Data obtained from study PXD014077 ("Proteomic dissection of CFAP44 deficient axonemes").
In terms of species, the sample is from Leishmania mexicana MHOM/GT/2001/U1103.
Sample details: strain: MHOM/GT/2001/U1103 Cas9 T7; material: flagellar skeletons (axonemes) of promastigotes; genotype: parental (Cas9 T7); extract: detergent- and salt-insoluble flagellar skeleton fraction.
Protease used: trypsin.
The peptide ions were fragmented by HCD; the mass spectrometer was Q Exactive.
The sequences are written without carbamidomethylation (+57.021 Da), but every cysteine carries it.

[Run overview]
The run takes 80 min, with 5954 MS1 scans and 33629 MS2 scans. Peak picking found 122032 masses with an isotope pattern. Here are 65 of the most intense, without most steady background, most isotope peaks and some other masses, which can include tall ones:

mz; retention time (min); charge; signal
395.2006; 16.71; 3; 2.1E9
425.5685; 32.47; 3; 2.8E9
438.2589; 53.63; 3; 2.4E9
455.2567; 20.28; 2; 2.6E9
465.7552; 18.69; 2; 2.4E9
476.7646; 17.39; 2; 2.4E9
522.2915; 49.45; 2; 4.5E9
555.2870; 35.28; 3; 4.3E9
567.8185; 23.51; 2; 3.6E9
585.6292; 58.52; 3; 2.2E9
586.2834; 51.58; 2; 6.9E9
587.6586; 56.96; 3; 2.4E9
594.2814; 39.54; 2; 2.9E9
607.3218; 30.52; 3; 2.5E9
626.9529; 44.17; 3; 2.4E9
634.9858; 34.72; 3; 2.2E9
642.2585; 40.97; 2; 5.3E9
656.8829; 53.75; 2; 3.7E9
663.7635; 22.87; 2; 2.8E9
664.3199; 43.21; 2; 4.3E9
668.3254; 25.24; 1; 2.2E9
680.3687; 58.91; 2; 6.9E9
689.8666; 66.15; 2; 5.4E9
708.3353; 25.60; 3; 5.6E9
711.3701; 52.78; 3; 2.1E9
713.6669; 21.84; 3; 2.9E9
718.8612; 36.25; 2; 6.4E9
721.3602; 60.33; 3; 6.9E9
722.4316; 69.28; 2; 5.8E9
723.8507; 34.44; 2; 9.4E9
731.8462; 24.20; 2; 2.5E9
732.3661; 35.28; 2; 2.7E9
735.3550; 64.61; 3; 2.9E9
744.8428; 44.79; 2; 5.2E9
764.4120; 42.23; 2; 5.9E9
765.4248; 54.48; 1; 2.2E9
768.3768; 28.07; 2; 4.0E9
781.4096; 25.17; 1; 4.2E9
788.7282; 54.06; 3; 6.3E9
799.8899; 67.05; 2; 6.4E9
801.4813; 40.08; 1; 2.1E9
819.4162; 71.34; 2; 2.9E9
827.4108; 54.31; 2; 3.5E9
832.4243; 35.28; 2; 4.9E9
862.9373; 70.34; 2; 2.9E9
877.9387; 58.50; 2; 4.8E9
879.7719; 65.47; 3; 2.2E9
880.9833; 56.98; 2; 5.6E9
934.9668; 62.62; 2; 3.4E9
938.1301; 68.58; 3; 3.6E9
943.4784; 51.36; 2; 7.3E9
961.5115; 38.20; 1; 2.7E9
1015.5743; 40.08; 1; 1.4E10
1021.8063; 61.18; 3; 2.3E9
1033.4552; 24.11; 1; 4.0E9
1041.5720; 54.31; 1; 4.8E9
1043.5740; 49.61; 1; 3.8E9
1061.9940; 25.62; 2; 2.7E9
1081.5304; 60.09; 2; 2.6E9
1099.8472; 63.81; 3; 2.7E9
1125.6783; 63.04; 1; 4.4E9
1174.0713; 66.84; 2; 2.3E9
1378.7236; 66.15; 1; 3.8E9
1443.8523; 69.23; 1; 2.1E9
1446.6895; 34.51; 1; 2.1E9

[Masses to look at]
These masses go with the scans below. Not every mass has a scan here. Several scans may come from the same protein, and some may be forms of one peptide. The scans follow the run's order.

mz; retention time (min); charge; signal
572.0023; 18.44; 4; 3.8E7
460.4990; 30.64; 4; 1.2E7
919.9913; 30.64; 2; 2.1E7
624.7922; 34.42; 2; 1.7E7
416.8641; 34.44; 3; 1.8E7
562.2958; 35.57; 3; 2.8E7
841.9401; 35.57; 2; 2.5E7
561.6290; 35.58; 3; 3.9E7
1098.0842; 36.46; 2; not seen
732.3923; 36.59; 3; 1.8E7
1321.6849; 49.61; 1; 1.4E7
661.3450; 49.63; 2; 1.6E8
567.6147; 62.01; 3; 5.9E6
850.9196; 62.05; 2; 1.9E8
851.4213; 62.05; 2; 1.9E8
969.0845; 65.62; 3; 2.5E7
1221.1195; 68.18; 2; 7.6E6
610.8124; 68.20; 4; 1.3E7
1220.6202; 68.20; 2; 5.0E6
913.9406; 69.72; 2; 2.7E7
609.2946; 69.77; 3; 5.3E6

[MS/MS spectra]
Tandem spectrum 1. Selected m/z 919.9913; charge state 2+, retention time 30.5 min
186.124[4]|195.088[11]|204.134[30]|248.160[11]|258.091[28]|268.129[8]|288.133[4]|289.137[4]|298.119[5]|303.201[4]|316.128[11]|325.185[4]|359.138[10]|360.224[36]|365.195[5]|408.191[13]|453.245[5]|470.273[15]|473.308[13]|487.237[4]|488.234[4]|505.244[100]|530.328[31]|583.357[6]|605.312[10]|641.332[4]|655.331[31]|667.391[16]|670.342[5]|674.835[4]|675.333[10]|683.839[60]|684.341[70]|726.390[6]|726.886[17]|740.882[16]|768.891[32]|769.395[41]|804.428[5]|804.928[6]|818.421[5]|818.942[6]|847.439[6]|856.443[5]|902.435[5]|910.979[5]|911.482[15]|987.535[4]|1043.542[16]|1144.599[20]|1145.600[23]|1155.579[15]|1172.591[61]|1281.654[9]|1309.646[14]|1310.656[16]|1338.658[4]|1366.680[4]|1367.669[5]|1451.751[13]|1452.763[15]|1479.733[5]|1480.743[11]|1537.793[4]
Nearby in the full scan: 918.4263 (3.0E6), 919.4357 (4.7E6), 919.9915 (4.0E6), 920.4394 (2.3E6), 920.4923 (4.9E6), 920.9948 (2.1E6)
Ion assignments:
204.13  y2
303.20  y3
360.22  y4
473.31  y5
530.33  y6
667.39  y7
470.27  b4
583.36  b5
1043.54  b11
1172.59  b12
1309.65  b13
655.33  b13++
1366.68  b14
683.84  b14++
768.89  b16++
818.42  b17++
186.12  y2-H2O
1480.74  y16-H2O
740.88  y16-H2O++
453.25  b4-NH3
1155.58  b12-NH3
674.84  b14-H2O++
675.33  b14-NH3++
1144.60  a12
1281.65  a13
910.98  precursor-H2O++
911.48  precursor-NH3++
195.09  int(HG)
365.20  int(HGIG)
684.34  b14++ 13C
769.40  b16++ 13C
1145.60  a12 13C
1310.66  b13 13C
Candidates, best first:
#1 RAIELGGTTSGEHGIGVGK: near certain
From: D-lactate dehydrogenase (cytochrome) (LMXM_27_2020, E9AZA6)

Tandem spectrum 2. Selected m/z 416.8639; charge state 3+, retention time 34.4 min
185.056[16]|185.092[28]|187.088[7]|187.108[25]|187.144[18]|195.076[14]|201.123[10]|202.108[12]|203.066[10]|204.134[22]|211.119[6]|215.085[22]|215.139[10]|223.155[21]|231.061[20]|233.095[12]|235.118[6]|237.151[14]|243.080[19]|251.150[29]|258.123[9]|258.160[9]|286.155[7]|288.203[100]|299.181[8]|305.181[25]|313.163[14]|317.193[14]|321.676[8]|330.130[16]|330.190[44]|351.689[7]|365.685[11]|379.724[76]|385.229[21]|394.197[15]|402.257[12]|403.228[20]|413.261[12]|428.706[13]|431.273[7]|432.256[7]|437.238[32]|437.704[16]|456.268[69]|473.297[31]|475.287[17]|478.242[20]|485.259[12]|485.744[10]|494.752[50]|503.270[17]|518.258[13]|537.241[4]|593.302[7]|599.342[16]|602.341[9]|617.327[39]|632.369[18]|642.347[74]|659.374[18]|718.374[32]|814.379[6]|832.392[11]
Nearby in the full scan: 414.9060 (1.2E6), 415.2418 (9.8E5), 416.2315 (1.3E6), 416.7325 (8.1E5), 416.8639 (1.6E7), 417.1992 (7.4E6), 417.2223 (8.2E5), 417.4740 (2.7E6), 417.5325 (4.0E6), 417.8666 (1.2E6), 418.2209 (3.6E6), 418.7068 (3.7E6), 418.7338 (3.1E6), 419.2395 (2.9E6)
Ion assignments:
402.26  y3
473.30  y4
237.15  y4++
659.37  y5
330.19  y5++
379.72  y6++
437.24  y7++
494.75  y8++
385.23  y3-NH3
456.27  y4-NH3
642.35  y5-NH3
321.68  y5-NH3++
485.74  y8-H2O++
243.08  b2-H2O
233.10  a2
299.18  int(AAR)
330.13  int(DDV)
485.26  int(WAAR)
Candidates, best first:
#1 EMDDVWAARR: near certain
From: D-lactate dehydrogenase (cytochrome) (LMXM_27_2020, E9AZA6)

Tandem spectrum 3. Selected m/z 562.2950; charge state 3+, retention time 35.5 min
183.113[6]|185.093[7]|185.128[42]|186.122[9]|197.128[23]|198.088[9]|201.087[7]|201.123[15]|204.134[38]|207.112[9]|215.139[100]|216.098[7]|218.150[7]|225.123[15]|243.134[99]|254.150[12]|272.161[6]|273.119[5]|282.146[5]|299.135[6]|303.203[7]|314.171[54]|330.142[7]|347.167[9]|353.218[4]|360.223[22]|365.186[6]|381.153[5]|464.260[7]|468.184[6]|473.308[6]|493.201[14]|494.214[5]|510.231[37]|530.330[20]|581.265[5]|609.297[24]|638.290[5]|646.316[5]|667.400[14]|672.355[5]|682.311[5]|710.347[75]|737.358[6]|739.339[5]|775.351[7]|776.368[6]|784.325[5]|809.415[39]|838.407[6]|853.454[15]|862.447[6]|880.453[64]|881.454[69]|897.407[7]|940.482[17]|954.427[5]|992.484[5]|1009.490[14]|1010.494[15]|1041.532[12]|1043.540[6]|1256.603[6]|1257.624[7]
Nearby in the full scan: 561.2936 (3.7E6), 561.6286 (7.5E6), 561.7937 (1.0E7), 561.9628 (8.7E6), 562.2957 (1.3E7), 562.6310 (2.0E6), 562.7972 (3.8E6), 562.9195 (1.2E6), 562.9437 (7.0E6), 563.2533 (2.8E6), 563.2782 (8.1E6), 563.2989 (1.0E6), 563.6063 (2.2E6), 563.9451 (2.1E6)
Ion assignments:
204.13  y2
303.20  y3
360.22  y4
473.31  y5
530.33  y6
853.45  y9
940.48  y10
1041.53  y11
185.13  b2
314.17  b3
186.12  y2-H2O
198.09  int(GGT-H2O)
216.10  int(GGT)
381.15  int(GEHG)
Candidates, best first:
#1 AIELGGTTSGEHGIGVGK with an M+2 precursor: near certain
From: D-lactate dehydrogenase (cytochrome) (LMXM_27_2020, E9AZA6)

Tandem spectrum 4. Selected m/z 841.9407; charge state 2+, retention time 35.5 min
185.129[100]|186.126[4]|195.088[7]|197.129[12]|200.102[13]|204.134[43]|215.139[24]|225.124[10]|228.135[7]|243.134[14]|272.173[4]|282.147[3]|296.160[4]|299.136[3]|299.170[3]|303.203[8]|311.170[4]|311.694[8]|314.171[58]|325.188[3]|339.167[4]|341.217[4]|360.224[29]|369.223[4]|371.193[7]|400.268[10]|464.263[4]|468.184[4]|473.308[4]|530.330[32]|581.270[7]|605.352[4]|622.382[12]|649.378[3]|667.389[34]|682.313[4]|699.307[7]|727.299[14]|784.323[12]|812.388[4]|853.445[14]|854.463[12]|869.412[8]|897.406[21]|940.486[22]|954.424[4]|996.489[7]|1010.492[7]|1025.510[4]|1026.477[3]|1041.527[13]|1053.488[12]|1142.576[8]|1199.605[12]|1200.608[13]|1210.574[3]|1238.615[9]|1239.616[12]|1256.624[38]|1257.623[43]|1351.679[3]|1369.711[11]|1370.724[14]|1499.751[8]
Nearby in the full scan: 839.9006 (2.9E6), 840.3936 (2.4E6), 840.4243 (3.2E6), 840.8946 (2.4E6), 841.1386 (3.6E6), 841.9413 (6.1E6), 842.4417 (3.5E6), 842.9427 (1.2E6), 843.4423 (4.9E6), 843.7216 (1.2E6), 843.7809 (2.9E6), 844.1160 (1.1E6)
Compared with scan 1, the neutral mass is about 156.10 Da lighter. Shared peaks include that scan's y2, y3, y4, y5, y6 and y7. Moved by the same mass: scan 1's b4 to 314.17 (b3 here), b14 to 1210.57 (b13 here).
Ion assignments:
204.13  y2
303.20  y3
360.22  y4
473.31  y5
530.33  y6
667.39  y7
853.45  y9
940.49  y10
1041.53  y11
1142.58  y12
1199.61  y13
1256.62  y14
1369.71  y15
185.13  b2
314.17  b3
1210.57  b13
186.13  y2-H2O
1238.62  y14-H2O
296.16  b3-H2O
195.09  int(HG)
215.14  int(IE-CO)
225.12  int(IE-H2O)
228.14  int(LGG)
243.13  int(IE)
1200.61  y13 13C
1239.62  y14-H2O 13C
1257.62  y14 13C
1370.72  y15 13C
Candidates, best first:
#1 AIELGGTTSGEHGIGVGK: near certain
From: D-lactate dehydrogenase (cytochrome) (LMXM_27_2020, E9AZA6)

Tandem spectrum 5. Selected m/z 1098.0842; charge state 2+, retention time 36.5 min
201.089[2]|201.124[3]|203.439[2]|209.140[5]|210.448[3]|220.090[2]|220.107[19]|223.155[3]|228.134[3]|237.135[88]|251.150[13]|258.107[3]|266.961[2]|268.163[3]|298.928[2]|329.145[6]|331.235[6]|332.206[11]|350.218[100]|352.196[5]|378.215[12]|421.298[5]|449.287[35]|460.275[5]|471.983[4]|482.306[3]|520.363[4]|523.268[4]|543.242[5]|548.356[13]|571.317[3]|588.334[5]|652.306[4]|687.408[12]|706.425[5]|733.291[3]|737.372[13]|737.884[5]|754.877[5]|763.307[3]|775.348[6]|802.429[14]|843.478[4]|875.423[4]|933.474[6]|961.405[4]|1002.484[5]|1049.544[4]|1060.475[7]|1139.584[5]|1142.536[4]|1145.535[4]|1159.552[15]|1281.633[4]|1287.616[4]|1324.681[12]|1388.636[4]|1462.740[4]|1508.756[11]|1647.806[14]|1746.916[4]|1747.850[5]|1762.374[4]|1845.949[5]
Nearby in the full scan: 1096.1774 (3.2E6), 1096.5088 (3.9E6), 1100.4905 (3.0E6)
Ion assignments:
331.24  y3
460.28  y4
588.33  y5
687.41  y6
802.43  y7
1324.68  y12
1647.81  y15
1845.95  y17
237.14  b2
350.22  b3
449.29  b4
548.36  b5
1508.76  b14
754.88  b14++
332.21  b3-H2O
209.14  a2
520.36  a5
223.16  int(HL-CO)
228.13  int(VQ)
251.15  int(HL)
258.11  int(QE)
329.15  int(QEA)
Candidates, best first:
#1 VHLVVGEHGQSHIDVQEAIK: near certain
From: D-lactate dehydrogenase (cytochrome) (LMXM_27_2020, E9AZA6)

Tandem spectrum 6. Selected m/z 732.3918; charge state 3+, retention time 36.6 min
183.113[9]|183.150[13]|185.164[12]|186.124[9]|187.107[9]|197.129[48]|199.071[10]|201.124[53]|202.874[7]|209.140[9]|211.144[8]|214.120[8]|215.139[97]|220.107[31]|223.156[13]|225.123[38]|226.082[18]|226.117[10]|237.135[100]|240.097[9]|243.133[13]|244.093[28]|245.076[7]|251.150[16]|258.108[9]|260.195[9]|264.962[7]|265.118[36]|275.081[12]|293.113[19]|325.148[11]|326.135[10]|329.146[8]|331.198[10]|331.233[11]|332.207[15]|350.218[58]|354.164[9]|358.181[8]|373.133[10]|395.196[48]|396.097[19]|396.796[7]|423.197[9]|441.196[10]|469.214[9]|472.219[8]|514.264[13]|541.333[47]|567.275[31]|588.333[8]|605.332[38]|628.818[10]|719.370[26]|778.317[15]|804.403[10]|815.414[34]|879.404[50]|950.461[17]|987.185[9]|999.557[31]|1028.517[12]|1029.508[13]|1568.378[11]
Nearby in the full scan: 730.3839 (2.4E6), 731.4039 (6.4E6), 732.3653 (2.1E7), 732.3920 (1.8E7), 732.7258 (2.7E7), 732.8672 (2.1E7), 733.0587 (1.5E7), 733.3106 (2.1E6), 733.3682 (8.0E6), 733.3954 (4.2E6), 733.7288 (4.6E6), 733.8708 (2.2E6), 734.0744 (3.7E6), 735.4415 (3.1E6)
Same neutral mass as scan 5, at another charge and at about the same time. Recurring here: that scan's b2, b3, y3 and y5.
Ion assignments:
260.20  y2
331.23  y3
588.33  y5
237.14  b2
350.22  b3
332.21  b3-H2O
209.14  a2
Candidates, best first:
#1 VHLVVGEHGQSHIDVQEAIK: very likely
From: D-lactate dehydrogenase (cytochrome) (LMXM_27_2020, E9AZA6)

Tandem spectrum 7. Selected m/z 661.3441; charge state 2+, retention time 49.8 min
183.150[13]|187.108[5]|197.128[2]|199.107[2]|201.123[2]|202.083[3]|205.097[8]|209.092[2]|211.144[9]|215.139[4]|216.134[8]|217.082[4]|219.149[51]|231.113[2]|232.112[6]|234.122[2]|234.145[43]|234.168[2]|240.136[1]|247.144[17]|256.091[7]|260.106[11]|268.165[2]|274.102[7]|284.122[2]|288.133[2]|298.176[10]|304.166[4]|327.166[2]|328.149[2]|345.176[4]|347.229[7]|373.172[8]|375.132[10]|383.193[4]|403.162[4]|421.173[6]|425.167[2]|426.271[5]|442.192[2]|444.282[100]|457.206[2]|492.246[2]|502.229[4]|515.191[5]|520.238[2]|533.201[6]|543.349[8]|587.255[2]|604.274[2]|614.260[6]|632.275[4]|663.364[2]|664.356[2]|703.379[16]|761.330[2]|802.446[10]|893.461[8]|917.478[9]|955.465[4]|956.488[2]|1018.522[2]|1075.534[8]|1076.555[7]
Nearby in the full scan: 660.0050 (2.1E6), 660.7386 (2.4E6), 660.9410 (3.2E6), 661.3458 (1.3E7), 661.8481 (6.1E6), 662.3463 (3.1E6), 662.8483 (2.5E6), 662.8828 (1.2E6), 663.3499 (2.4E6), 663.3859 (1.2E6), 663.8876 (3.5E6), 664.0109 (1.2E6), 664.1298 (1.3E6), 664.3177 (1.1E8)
Ion assignments:
234.15  y2
347.23  y3
444.28  y4
543.35  y5
703.38  y6
802.45  y7
917.48  y8
1018.52  y9
1075.53  y10
247.14  b2
304.17  b3
520.24  b5
216.13  y2-H2O
426.27  y4-H2O
502.23  b5-H2O
761.33  b7-H2O
219.15  a2
492.25  a5
183.15  int(PI-CO)
197.13  int(VP)
201.12  int(IS)
205.10  int(FG)
211.14  int(PI)
217.08  int(TD)
232.11  int(VC-CO)
256.09  int(GTD-H2O)
260.11  int(VC)
274.10  int(GTD)
298.18  int(PIS)
373.17  int(GTDV)
375.13  int(DVC)
421.17  int(FGTD)
Candidates, best first:
#1 VFGTDVCVPISK: near certain
From: D-lactate dehydrogenase (cytochrome) (LMXM_27_2020, E9AZA6)

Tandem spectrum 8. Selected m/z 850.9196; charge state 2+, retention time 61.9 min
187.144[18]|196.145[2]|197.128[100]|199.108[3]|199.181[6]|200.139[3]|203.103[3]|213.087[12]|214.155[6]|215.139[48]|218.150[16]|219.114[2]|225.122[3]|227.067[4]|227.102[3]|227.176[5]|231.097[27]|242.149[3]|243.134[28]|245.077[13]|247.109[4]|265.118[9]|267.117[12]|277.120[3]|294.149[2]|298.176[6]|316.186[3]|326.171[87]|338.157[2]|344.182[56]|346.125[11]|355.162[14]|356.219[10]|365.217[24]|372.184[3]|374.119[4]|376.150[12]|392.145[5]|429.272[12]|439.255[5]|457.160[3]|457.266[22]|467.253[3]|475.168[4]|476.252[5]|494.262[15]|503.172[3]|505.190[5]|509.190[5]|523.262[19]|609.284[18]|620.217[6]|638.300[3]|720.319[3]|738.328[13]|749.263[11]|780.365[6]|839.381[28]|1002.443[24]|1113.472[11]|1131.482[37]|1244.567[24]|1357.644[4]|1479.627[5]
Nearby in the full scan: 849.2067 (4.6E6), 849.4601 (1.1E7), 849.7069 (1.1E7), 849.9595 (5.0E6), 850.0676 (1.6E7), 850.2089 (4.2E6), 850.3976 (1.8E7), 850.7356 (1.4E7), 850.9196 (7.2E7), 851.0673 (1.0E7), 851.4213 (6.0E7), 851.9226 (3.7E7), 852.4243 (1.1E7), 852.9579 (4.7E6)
Ion assignments:
218.15  y2
365.22  y3
494.26  y4
609.28  y5
738.33  y6
839.38  y7
1002.44  y8
1131.48  y9
1244.57  y10
1357.64  y11
215.14  b2
344.18  b3
457.27  b4
200.14  y2-H2O
476.25  y4-H2O
720.32  y6-H2O
1113.47  y9-H2O
197.13  b2-H2O
326.17  b3-H2O
439.26  b4-H2O
187.14  a2
316.19  a3
429.27  a4
199.18  int(II-CO)
203.10  int(TE-CO)
213.09  int(TE-H2O)
219.11  int(FA)
225.12  int(EI-H2O)
227.07  int(ED-H2O)
227.18  int(II)
231.10  int(TE)
243.13  int(EI)
245.08  int(ED)
247.11  int(YT-H2O)
265.12  int(YT)
277.12  int(EF)
346.13  int(TED)
356.22  int(EII)
374.12  int(EDE)
392.15  int(DEF)
475.17  int(TEDE)
509.19  int(YTED)
Candidates, best first:
#1 LTEIIEYTEDEFAK: near certain
From: D-lactate dehydrogenase (cytochrome) (LMXM_27_2020, E9AZA6)

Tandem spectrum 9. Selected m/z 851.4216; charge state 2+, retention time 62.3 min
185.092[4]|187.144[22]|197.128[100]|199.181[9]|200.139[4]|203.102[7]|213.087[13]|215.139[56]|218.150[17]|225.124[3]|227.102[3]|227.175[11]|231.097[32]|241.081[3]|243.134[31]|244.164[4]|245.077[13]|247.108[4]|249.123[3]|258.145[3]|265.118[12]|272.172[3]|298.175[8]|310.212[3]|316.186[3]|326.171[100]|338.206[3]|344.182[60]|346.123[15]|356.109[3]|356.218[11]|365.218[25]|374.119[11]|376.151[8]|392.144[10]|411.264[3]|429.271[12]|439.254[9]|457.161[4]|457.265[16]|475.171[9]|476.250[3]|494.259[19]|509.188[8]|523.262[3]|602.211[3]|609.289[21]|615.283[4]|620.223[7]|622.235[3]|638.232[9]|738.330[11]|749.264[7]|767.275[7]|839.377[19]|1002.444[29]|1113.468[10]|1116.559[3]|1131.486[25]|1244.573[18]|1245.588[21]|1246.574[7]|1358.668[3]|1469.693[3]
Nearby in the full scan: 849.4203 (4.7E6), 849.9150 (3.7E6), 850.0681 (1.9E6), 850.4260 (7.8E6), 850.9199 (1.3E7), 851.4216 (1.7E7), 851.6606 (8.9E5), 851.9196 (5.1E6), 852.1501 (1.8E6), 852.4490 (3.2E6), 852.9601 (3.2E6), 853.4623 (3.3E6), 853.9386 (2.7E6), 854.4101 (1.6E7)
Ion assignments:
218.15  y2
365.22  y3
494.26  y4
609.29  y5
738.33  y6
839.38  y7
1002.44  y8
1131.49  y9
1244.57  y10
215.14  b2
344.18  b3
457.27  b4
200.14  y2-H2O
476.25  y4-H2O
1113.47  y9-H2O
197.13  b2-H2O
326.17  b3-H2O
439.25  b4-H2O
187.14  a2
316.19  a3
429.27  a4
199.18  int(II-CO)
203.10  int(TE-CO)
213.09  int(TE-H2O)
225.12  int(EI-H2O)
227.18  int(II)
231.10  int(TE)
243.13  int(EI)
245.08  int(ED)
247.11  int(YT-H2O)
265.12  int(YT)
338.21  int(EII-H2O)
346.12  int(TED)
356.11  int(EDE-H2O)
356.22  int(EII)
374.12  int(EDE)
392.14  int(DEF)
475.17  int(TEDE)
509.19  int(YTED)
Candidates, best first:
#1 LTEIIEYTEDEFAK with an M+1 precursor: near certain
From: D-lactate dehydrogenase (cytochrome) (LMXM_27_2020, E9AZA6)

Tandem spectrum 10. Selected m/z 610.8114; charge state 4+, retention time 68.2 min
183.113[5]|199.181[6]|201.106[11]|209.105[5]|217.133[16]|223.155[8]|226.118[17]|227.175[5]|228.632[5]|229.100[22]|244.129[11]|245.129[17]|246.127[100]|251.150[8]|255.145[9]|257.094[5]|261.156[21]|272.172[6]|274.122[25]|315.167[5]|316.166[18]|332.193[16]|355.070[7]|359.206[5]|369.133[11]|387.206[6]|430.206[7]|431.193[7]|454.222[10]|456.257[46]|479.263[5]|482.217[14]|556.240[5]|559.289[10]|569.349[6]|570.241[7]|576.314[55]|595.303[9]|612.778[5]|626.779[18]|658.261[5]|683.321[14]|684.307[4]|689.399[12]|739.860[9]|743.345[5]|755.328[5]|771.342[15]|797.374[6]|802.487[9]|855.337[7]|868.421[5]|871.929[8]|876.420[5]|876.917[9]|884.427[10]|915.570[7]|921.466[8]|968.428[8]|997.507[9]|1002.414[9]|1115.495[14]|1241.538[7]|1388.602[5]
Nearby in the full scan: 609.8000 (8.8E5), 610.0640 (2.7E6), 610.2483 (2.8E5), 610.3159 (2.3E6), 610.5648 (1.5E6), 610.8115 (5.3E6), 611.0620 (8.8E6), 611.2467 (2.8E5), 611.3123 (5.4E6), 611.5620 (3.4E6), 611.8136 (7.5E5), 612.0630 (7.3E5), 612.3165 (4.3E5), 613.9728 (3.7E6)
Ion assignments:
261.16  y2
332.19  y3
479.26  y4
576.31  y5
689.40  y6
802.49  y7
915.57  y8
274.12  b2
387.21  b3
755.33  b6
868.42  b7
1241.54  b11
1388.60  b12
876.42  b15++
244.13  y2-NH3
315.17  y3-NH3
559.29  y5-NH3
246.13  a2
199.18  int(LI-CO)
209.11  int(AH)
217.13  int(PF-CO)
223.16  int(HI-CO)
227.18  int(LI)
245.13  int(PF)
251.15  int(HI)
316.17  int(PFA)
369.13  int(CAH)
430.21  int(PFAN)
482.22  int(ICAH)
876.92  b15++ 13C
Candidates, best first:
#1 CLICAHISDGNFHLIIPFANK: near certain
From: D-lactate dehydrogenase (cytochrome) (LMXM_27_2020, E9AZA6)

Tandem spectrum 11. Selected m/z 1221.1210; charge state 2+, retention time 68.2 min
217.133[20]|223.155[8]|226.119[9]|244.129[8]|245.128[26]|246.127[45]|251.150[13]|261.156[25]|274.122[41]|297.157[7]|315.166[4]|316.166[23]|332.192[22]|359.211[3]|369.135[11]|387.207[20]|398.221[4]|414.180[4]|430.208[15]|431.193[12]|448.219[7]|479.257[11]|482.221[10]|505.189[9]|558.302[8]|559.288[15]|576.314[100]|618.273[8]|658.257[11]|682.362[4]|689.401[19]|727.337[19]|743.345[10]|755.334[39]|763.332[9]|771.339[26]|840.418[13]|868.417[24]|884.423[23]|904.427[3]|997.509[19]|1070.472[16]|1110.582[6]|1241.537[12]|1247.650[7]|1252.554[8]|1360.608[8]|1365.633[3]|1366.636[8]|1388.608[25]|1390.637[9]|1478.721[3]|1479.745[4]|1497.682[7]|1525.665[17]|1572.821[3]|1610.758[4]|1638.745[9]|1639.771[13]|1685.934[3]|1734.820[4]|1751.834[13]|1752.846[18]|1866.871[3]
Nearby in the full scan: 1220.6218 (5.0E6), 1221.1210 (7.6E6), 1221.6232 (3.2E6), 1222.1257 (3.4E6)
Ion assignments:
261.16  y2
332.19  y3
479.26  y4
576.31  y5
689.40  y6
1572.82  y14
274.12  b2
387.21  b3
618.27  b5
755.33  b6
868.42  b7
1070.47  b9
1241.54  b11
1388.61  b12
1525.67  b13
763.33  b13++
1638.75  b14
1751.83  b15
244.13  y2-NH3
315.17  y3-NH3
559.29  y5-NH3
1734.82  b15-NH3
246.13  a2
359.21  a3
727.34  a6
840.42  a7
1360.61  a12
1610.76  a14
217.13  int(PF-CO)
223.16  int(HI-CO)
245.13  int(PF)
251.15  int(HI)
316.17  int(PFA)
369.14  int(CAH)
398.22  int(FHL)
430.21  int(PFAN)
482.22  int(ICAH)
1752.85  b15 13C
Candidates, best first:
#1 CLICAHISDGNFHLIIPFANK with an M+1 precursor: near certain
From: D-lactate dehydrogenase (cytochrome) (LMXM_27_2020, E9AZA6)

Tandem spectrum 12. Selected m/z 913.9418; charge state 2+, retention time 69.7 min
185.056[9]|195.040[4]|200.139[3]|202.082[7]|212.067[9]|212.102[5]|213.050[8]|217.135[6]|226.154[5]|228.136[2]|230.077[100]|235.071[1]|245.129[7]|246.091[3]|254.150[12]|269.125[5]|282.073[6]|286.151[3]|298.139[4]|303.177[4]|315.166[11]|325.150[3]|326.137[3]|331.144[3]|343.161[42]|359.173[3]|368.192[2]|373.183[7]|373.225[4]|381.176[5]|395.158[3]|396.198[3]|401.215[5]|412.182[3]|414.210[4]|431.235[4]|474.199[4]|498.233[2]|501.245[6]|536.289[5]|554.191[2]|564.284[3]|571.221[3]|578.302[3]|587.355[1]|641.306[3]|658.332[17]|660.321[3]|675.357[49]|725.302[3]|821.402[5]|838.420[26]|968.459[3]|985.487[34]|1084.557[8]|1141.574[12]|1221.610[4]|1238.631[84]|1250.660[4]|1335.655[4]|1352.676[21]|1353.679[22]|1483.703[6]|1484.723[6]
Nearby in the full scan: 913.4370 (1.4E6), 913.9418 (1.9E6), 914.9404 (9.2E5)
Ion assignments:
303.18  y2
431.24  y3
578.30  y4
675.36  y5
838.42  y6
985.49  y7
1084.56  y8
1141.57  y9
1238.63  y10
1352.68  y11
1483.70  y12
230.08  b2
343.16  b3
474.20  b4
286.15  y2-NH3
414.21  y3-NH3
658.33  y5-NH3
968.46  y7-NH3
1221.61  y10-NH3
1335.66  y11-NH3
212.07  b2-H2O
213.05  b2-NH3
325.15  b3-H2O
326.14  b3-NH3
571.22  b5-NH3
202.08  a2
315.17  a3
200.14  int(NL-CO)
212.10  int(NP)
217.14  int(LM-CO)
228.14  int(NL)
245.13  int(LM)
246.09  int(MN)
254.15  int(PGV)
269.13  int(NPG)
359.17  int(NLM)
368.19  int(NPGV)
401.22  int(PGVF)
501.25  int(PFQQ)
564.28  int(PGVFY)
1353.68  y11 13C
Candidates, best first:
#1 DNLMNPGVFYPFQQR with an M+1 precursor: near certain
From: D-lactate dehydrogenase (cytochrome) (LMXM_27_2020, E9AZA6)

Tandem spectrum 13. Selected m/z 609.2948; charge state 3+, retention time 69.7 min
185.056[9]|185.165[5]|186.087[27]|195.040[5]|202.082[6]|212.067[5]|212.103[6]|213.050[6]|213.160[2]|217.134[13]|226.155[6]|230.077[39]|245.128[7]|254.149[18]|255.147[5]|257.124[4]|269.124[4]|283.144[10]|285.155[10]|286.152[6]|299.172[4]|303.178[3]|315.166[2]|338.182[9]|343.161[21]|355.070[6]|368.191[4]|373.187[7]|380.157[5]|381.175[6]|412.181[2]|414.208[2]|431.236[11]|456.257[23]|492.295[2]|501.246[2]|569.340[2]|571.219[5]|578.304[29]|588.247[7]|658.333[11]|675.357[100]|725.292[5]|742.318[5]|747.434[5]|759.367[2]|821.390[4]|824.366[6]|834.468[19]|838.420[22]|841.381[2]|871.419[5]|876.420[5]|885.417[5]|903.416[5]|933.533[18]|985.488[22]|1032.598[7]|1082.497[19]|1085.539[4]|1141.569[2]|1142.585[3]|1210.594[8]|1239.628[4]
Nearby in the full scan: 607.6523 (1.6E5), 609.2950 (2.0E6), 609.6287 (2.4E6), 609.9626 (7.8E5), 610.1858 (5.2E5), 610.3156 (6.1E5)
Ion assignments:
303.18  y2
431.24  y3
578.30  y4
675.36  y5
338.18  y5++
838.42  y6
985.49  y7
1141.57  y9
230.08  b2
343.16  b3
588.25  b5
742.32  b7
841.38  b8
286.15  y2-NH3
414.21  y3-NH3
658.33  y5-NH3
821.39  y6-NH3
212.07  b2-H2O
213.05  b2-NH3
571.22  b5-NH3
725.29  b7-NH3
824.37  b8-NH3
202.08  a2
315.17  a3
212.10  int(NP)
217.13  int(PF-CO)
245.13  int(PF)
254.15  int(PGV)
257.12  int(QQ)
269.12  int(NPG)
368.19  int(NPGV)
373.19  int(PFQ)
501.25  int(PFQQ)
Candidates, best first:
#1 DNLMNPGVFYPFQQR: near certain
From: D-lactate dehydrogenase (cytochrome) (LMXM_27_2020, E9AZA6)

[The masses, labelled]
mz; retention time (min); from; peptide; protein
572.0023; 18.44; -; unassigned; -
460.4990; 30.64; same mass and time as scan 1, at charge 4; RAIELGGTTSGEHGIGVGK; D-lactate dehydrogenase (cytochrome) (E9AZA6)
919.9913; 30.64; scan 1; RAIELGGTTSGEHGIGVGK; D-lactate dehydrogenase (cytochrome) (E9AZA6)
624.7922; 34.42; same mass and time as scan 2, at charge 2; EMDDVWAARR; D-lactate dehydrogenase (cytochrome) (E9AZA6)
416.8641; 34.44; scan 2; EMDDVWAARR; D-lactate dehydrogenase (cytochrome) (E9AZA6)
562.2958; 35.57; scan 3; AIELGGTTSGEHGIGVGK with an M+2 precursor; D-lactate dehydrogenase (cytochrome) (E9AZA6)
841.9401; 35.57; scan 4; AIELGGTTSGEHGIGVGK; D-lactate dehydrogenase (cytochrome) (E9AZA6)
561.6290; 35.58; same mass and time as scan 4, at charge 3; AIELGGTTSGEHGIGVGK; D-lactate dehydrogenase (cytochrome) (E9AZA6)
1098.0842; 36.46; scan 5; VHLVVGEHGQSHIDVQEAIK; D-lactate dehydrogenase (cytochrome) (E9AZA6)
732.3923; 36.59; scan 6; VHLVVGEHGQSHIDVQEAIK; D-lactate dehydrogenase (cytochrome) (E9AZA6)
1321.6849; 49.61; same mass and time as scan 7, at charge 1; VFGTDVCVPISK; D-lactate dehydrogenase (cytochrome) (E9AZA6)
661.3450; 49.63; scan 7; VFGTDVCVPISK; D-lactate dehydrogenase (cytochrome) (E9AZA6)
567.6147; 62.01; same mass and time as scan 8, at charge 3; LTEIIEYTEDEFAK; D-lactate dehydrogenase (cytochrome) (E9AZA6)
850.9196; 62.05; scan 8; LTEIIEYTEDEFAK; D-lactate dehydrogenase (cytochrome) (E9AZA6)
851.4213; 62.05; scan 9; LTEIIEYTEDEFAK with an M+1 precursor; D-lactate dehydrogenase (cytochrome) (E9AZA6)
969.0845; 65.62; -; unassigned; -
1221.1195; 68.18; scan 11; CLICAHISDGNFHLIIPFANK with an M+1 precursor; D-lactate dehydrogenase (cytochrome) (E9AZA6)
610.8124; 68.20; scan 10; CLICAHISDGNFHLIIPFANK; D-lactate dehydrogenase (cytochrome) (E9AZA6)
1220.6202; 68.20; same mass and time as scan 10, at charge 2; CLICAHISDGNFHLIIPFANK; D-lactate dehydrogenase (cytochrome) (E9AZA6)
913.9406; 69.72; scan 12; DNLMNPGVFYPFQQR with an M+1 precursor; D-lactate dehydrogenase (cytochrome) (E9AZA6)
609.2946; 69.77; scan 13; DNLMNPGVFYPFQQR; D-lactate dehydrogenase (cytochrome) (E9AZA6)

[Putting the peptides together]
- Scans 1, 2, 3, 4, 5, 6, 7, 8, 9, 10, 11, 12 and 13: 8 peptides of D-lactate dehydrogenase (cytochrome) (LMXM_27_2020, E9AZA6). These scans cover residues 337-346, 362-387, 392-412, 428-466 and 472-486 of its 493 residues.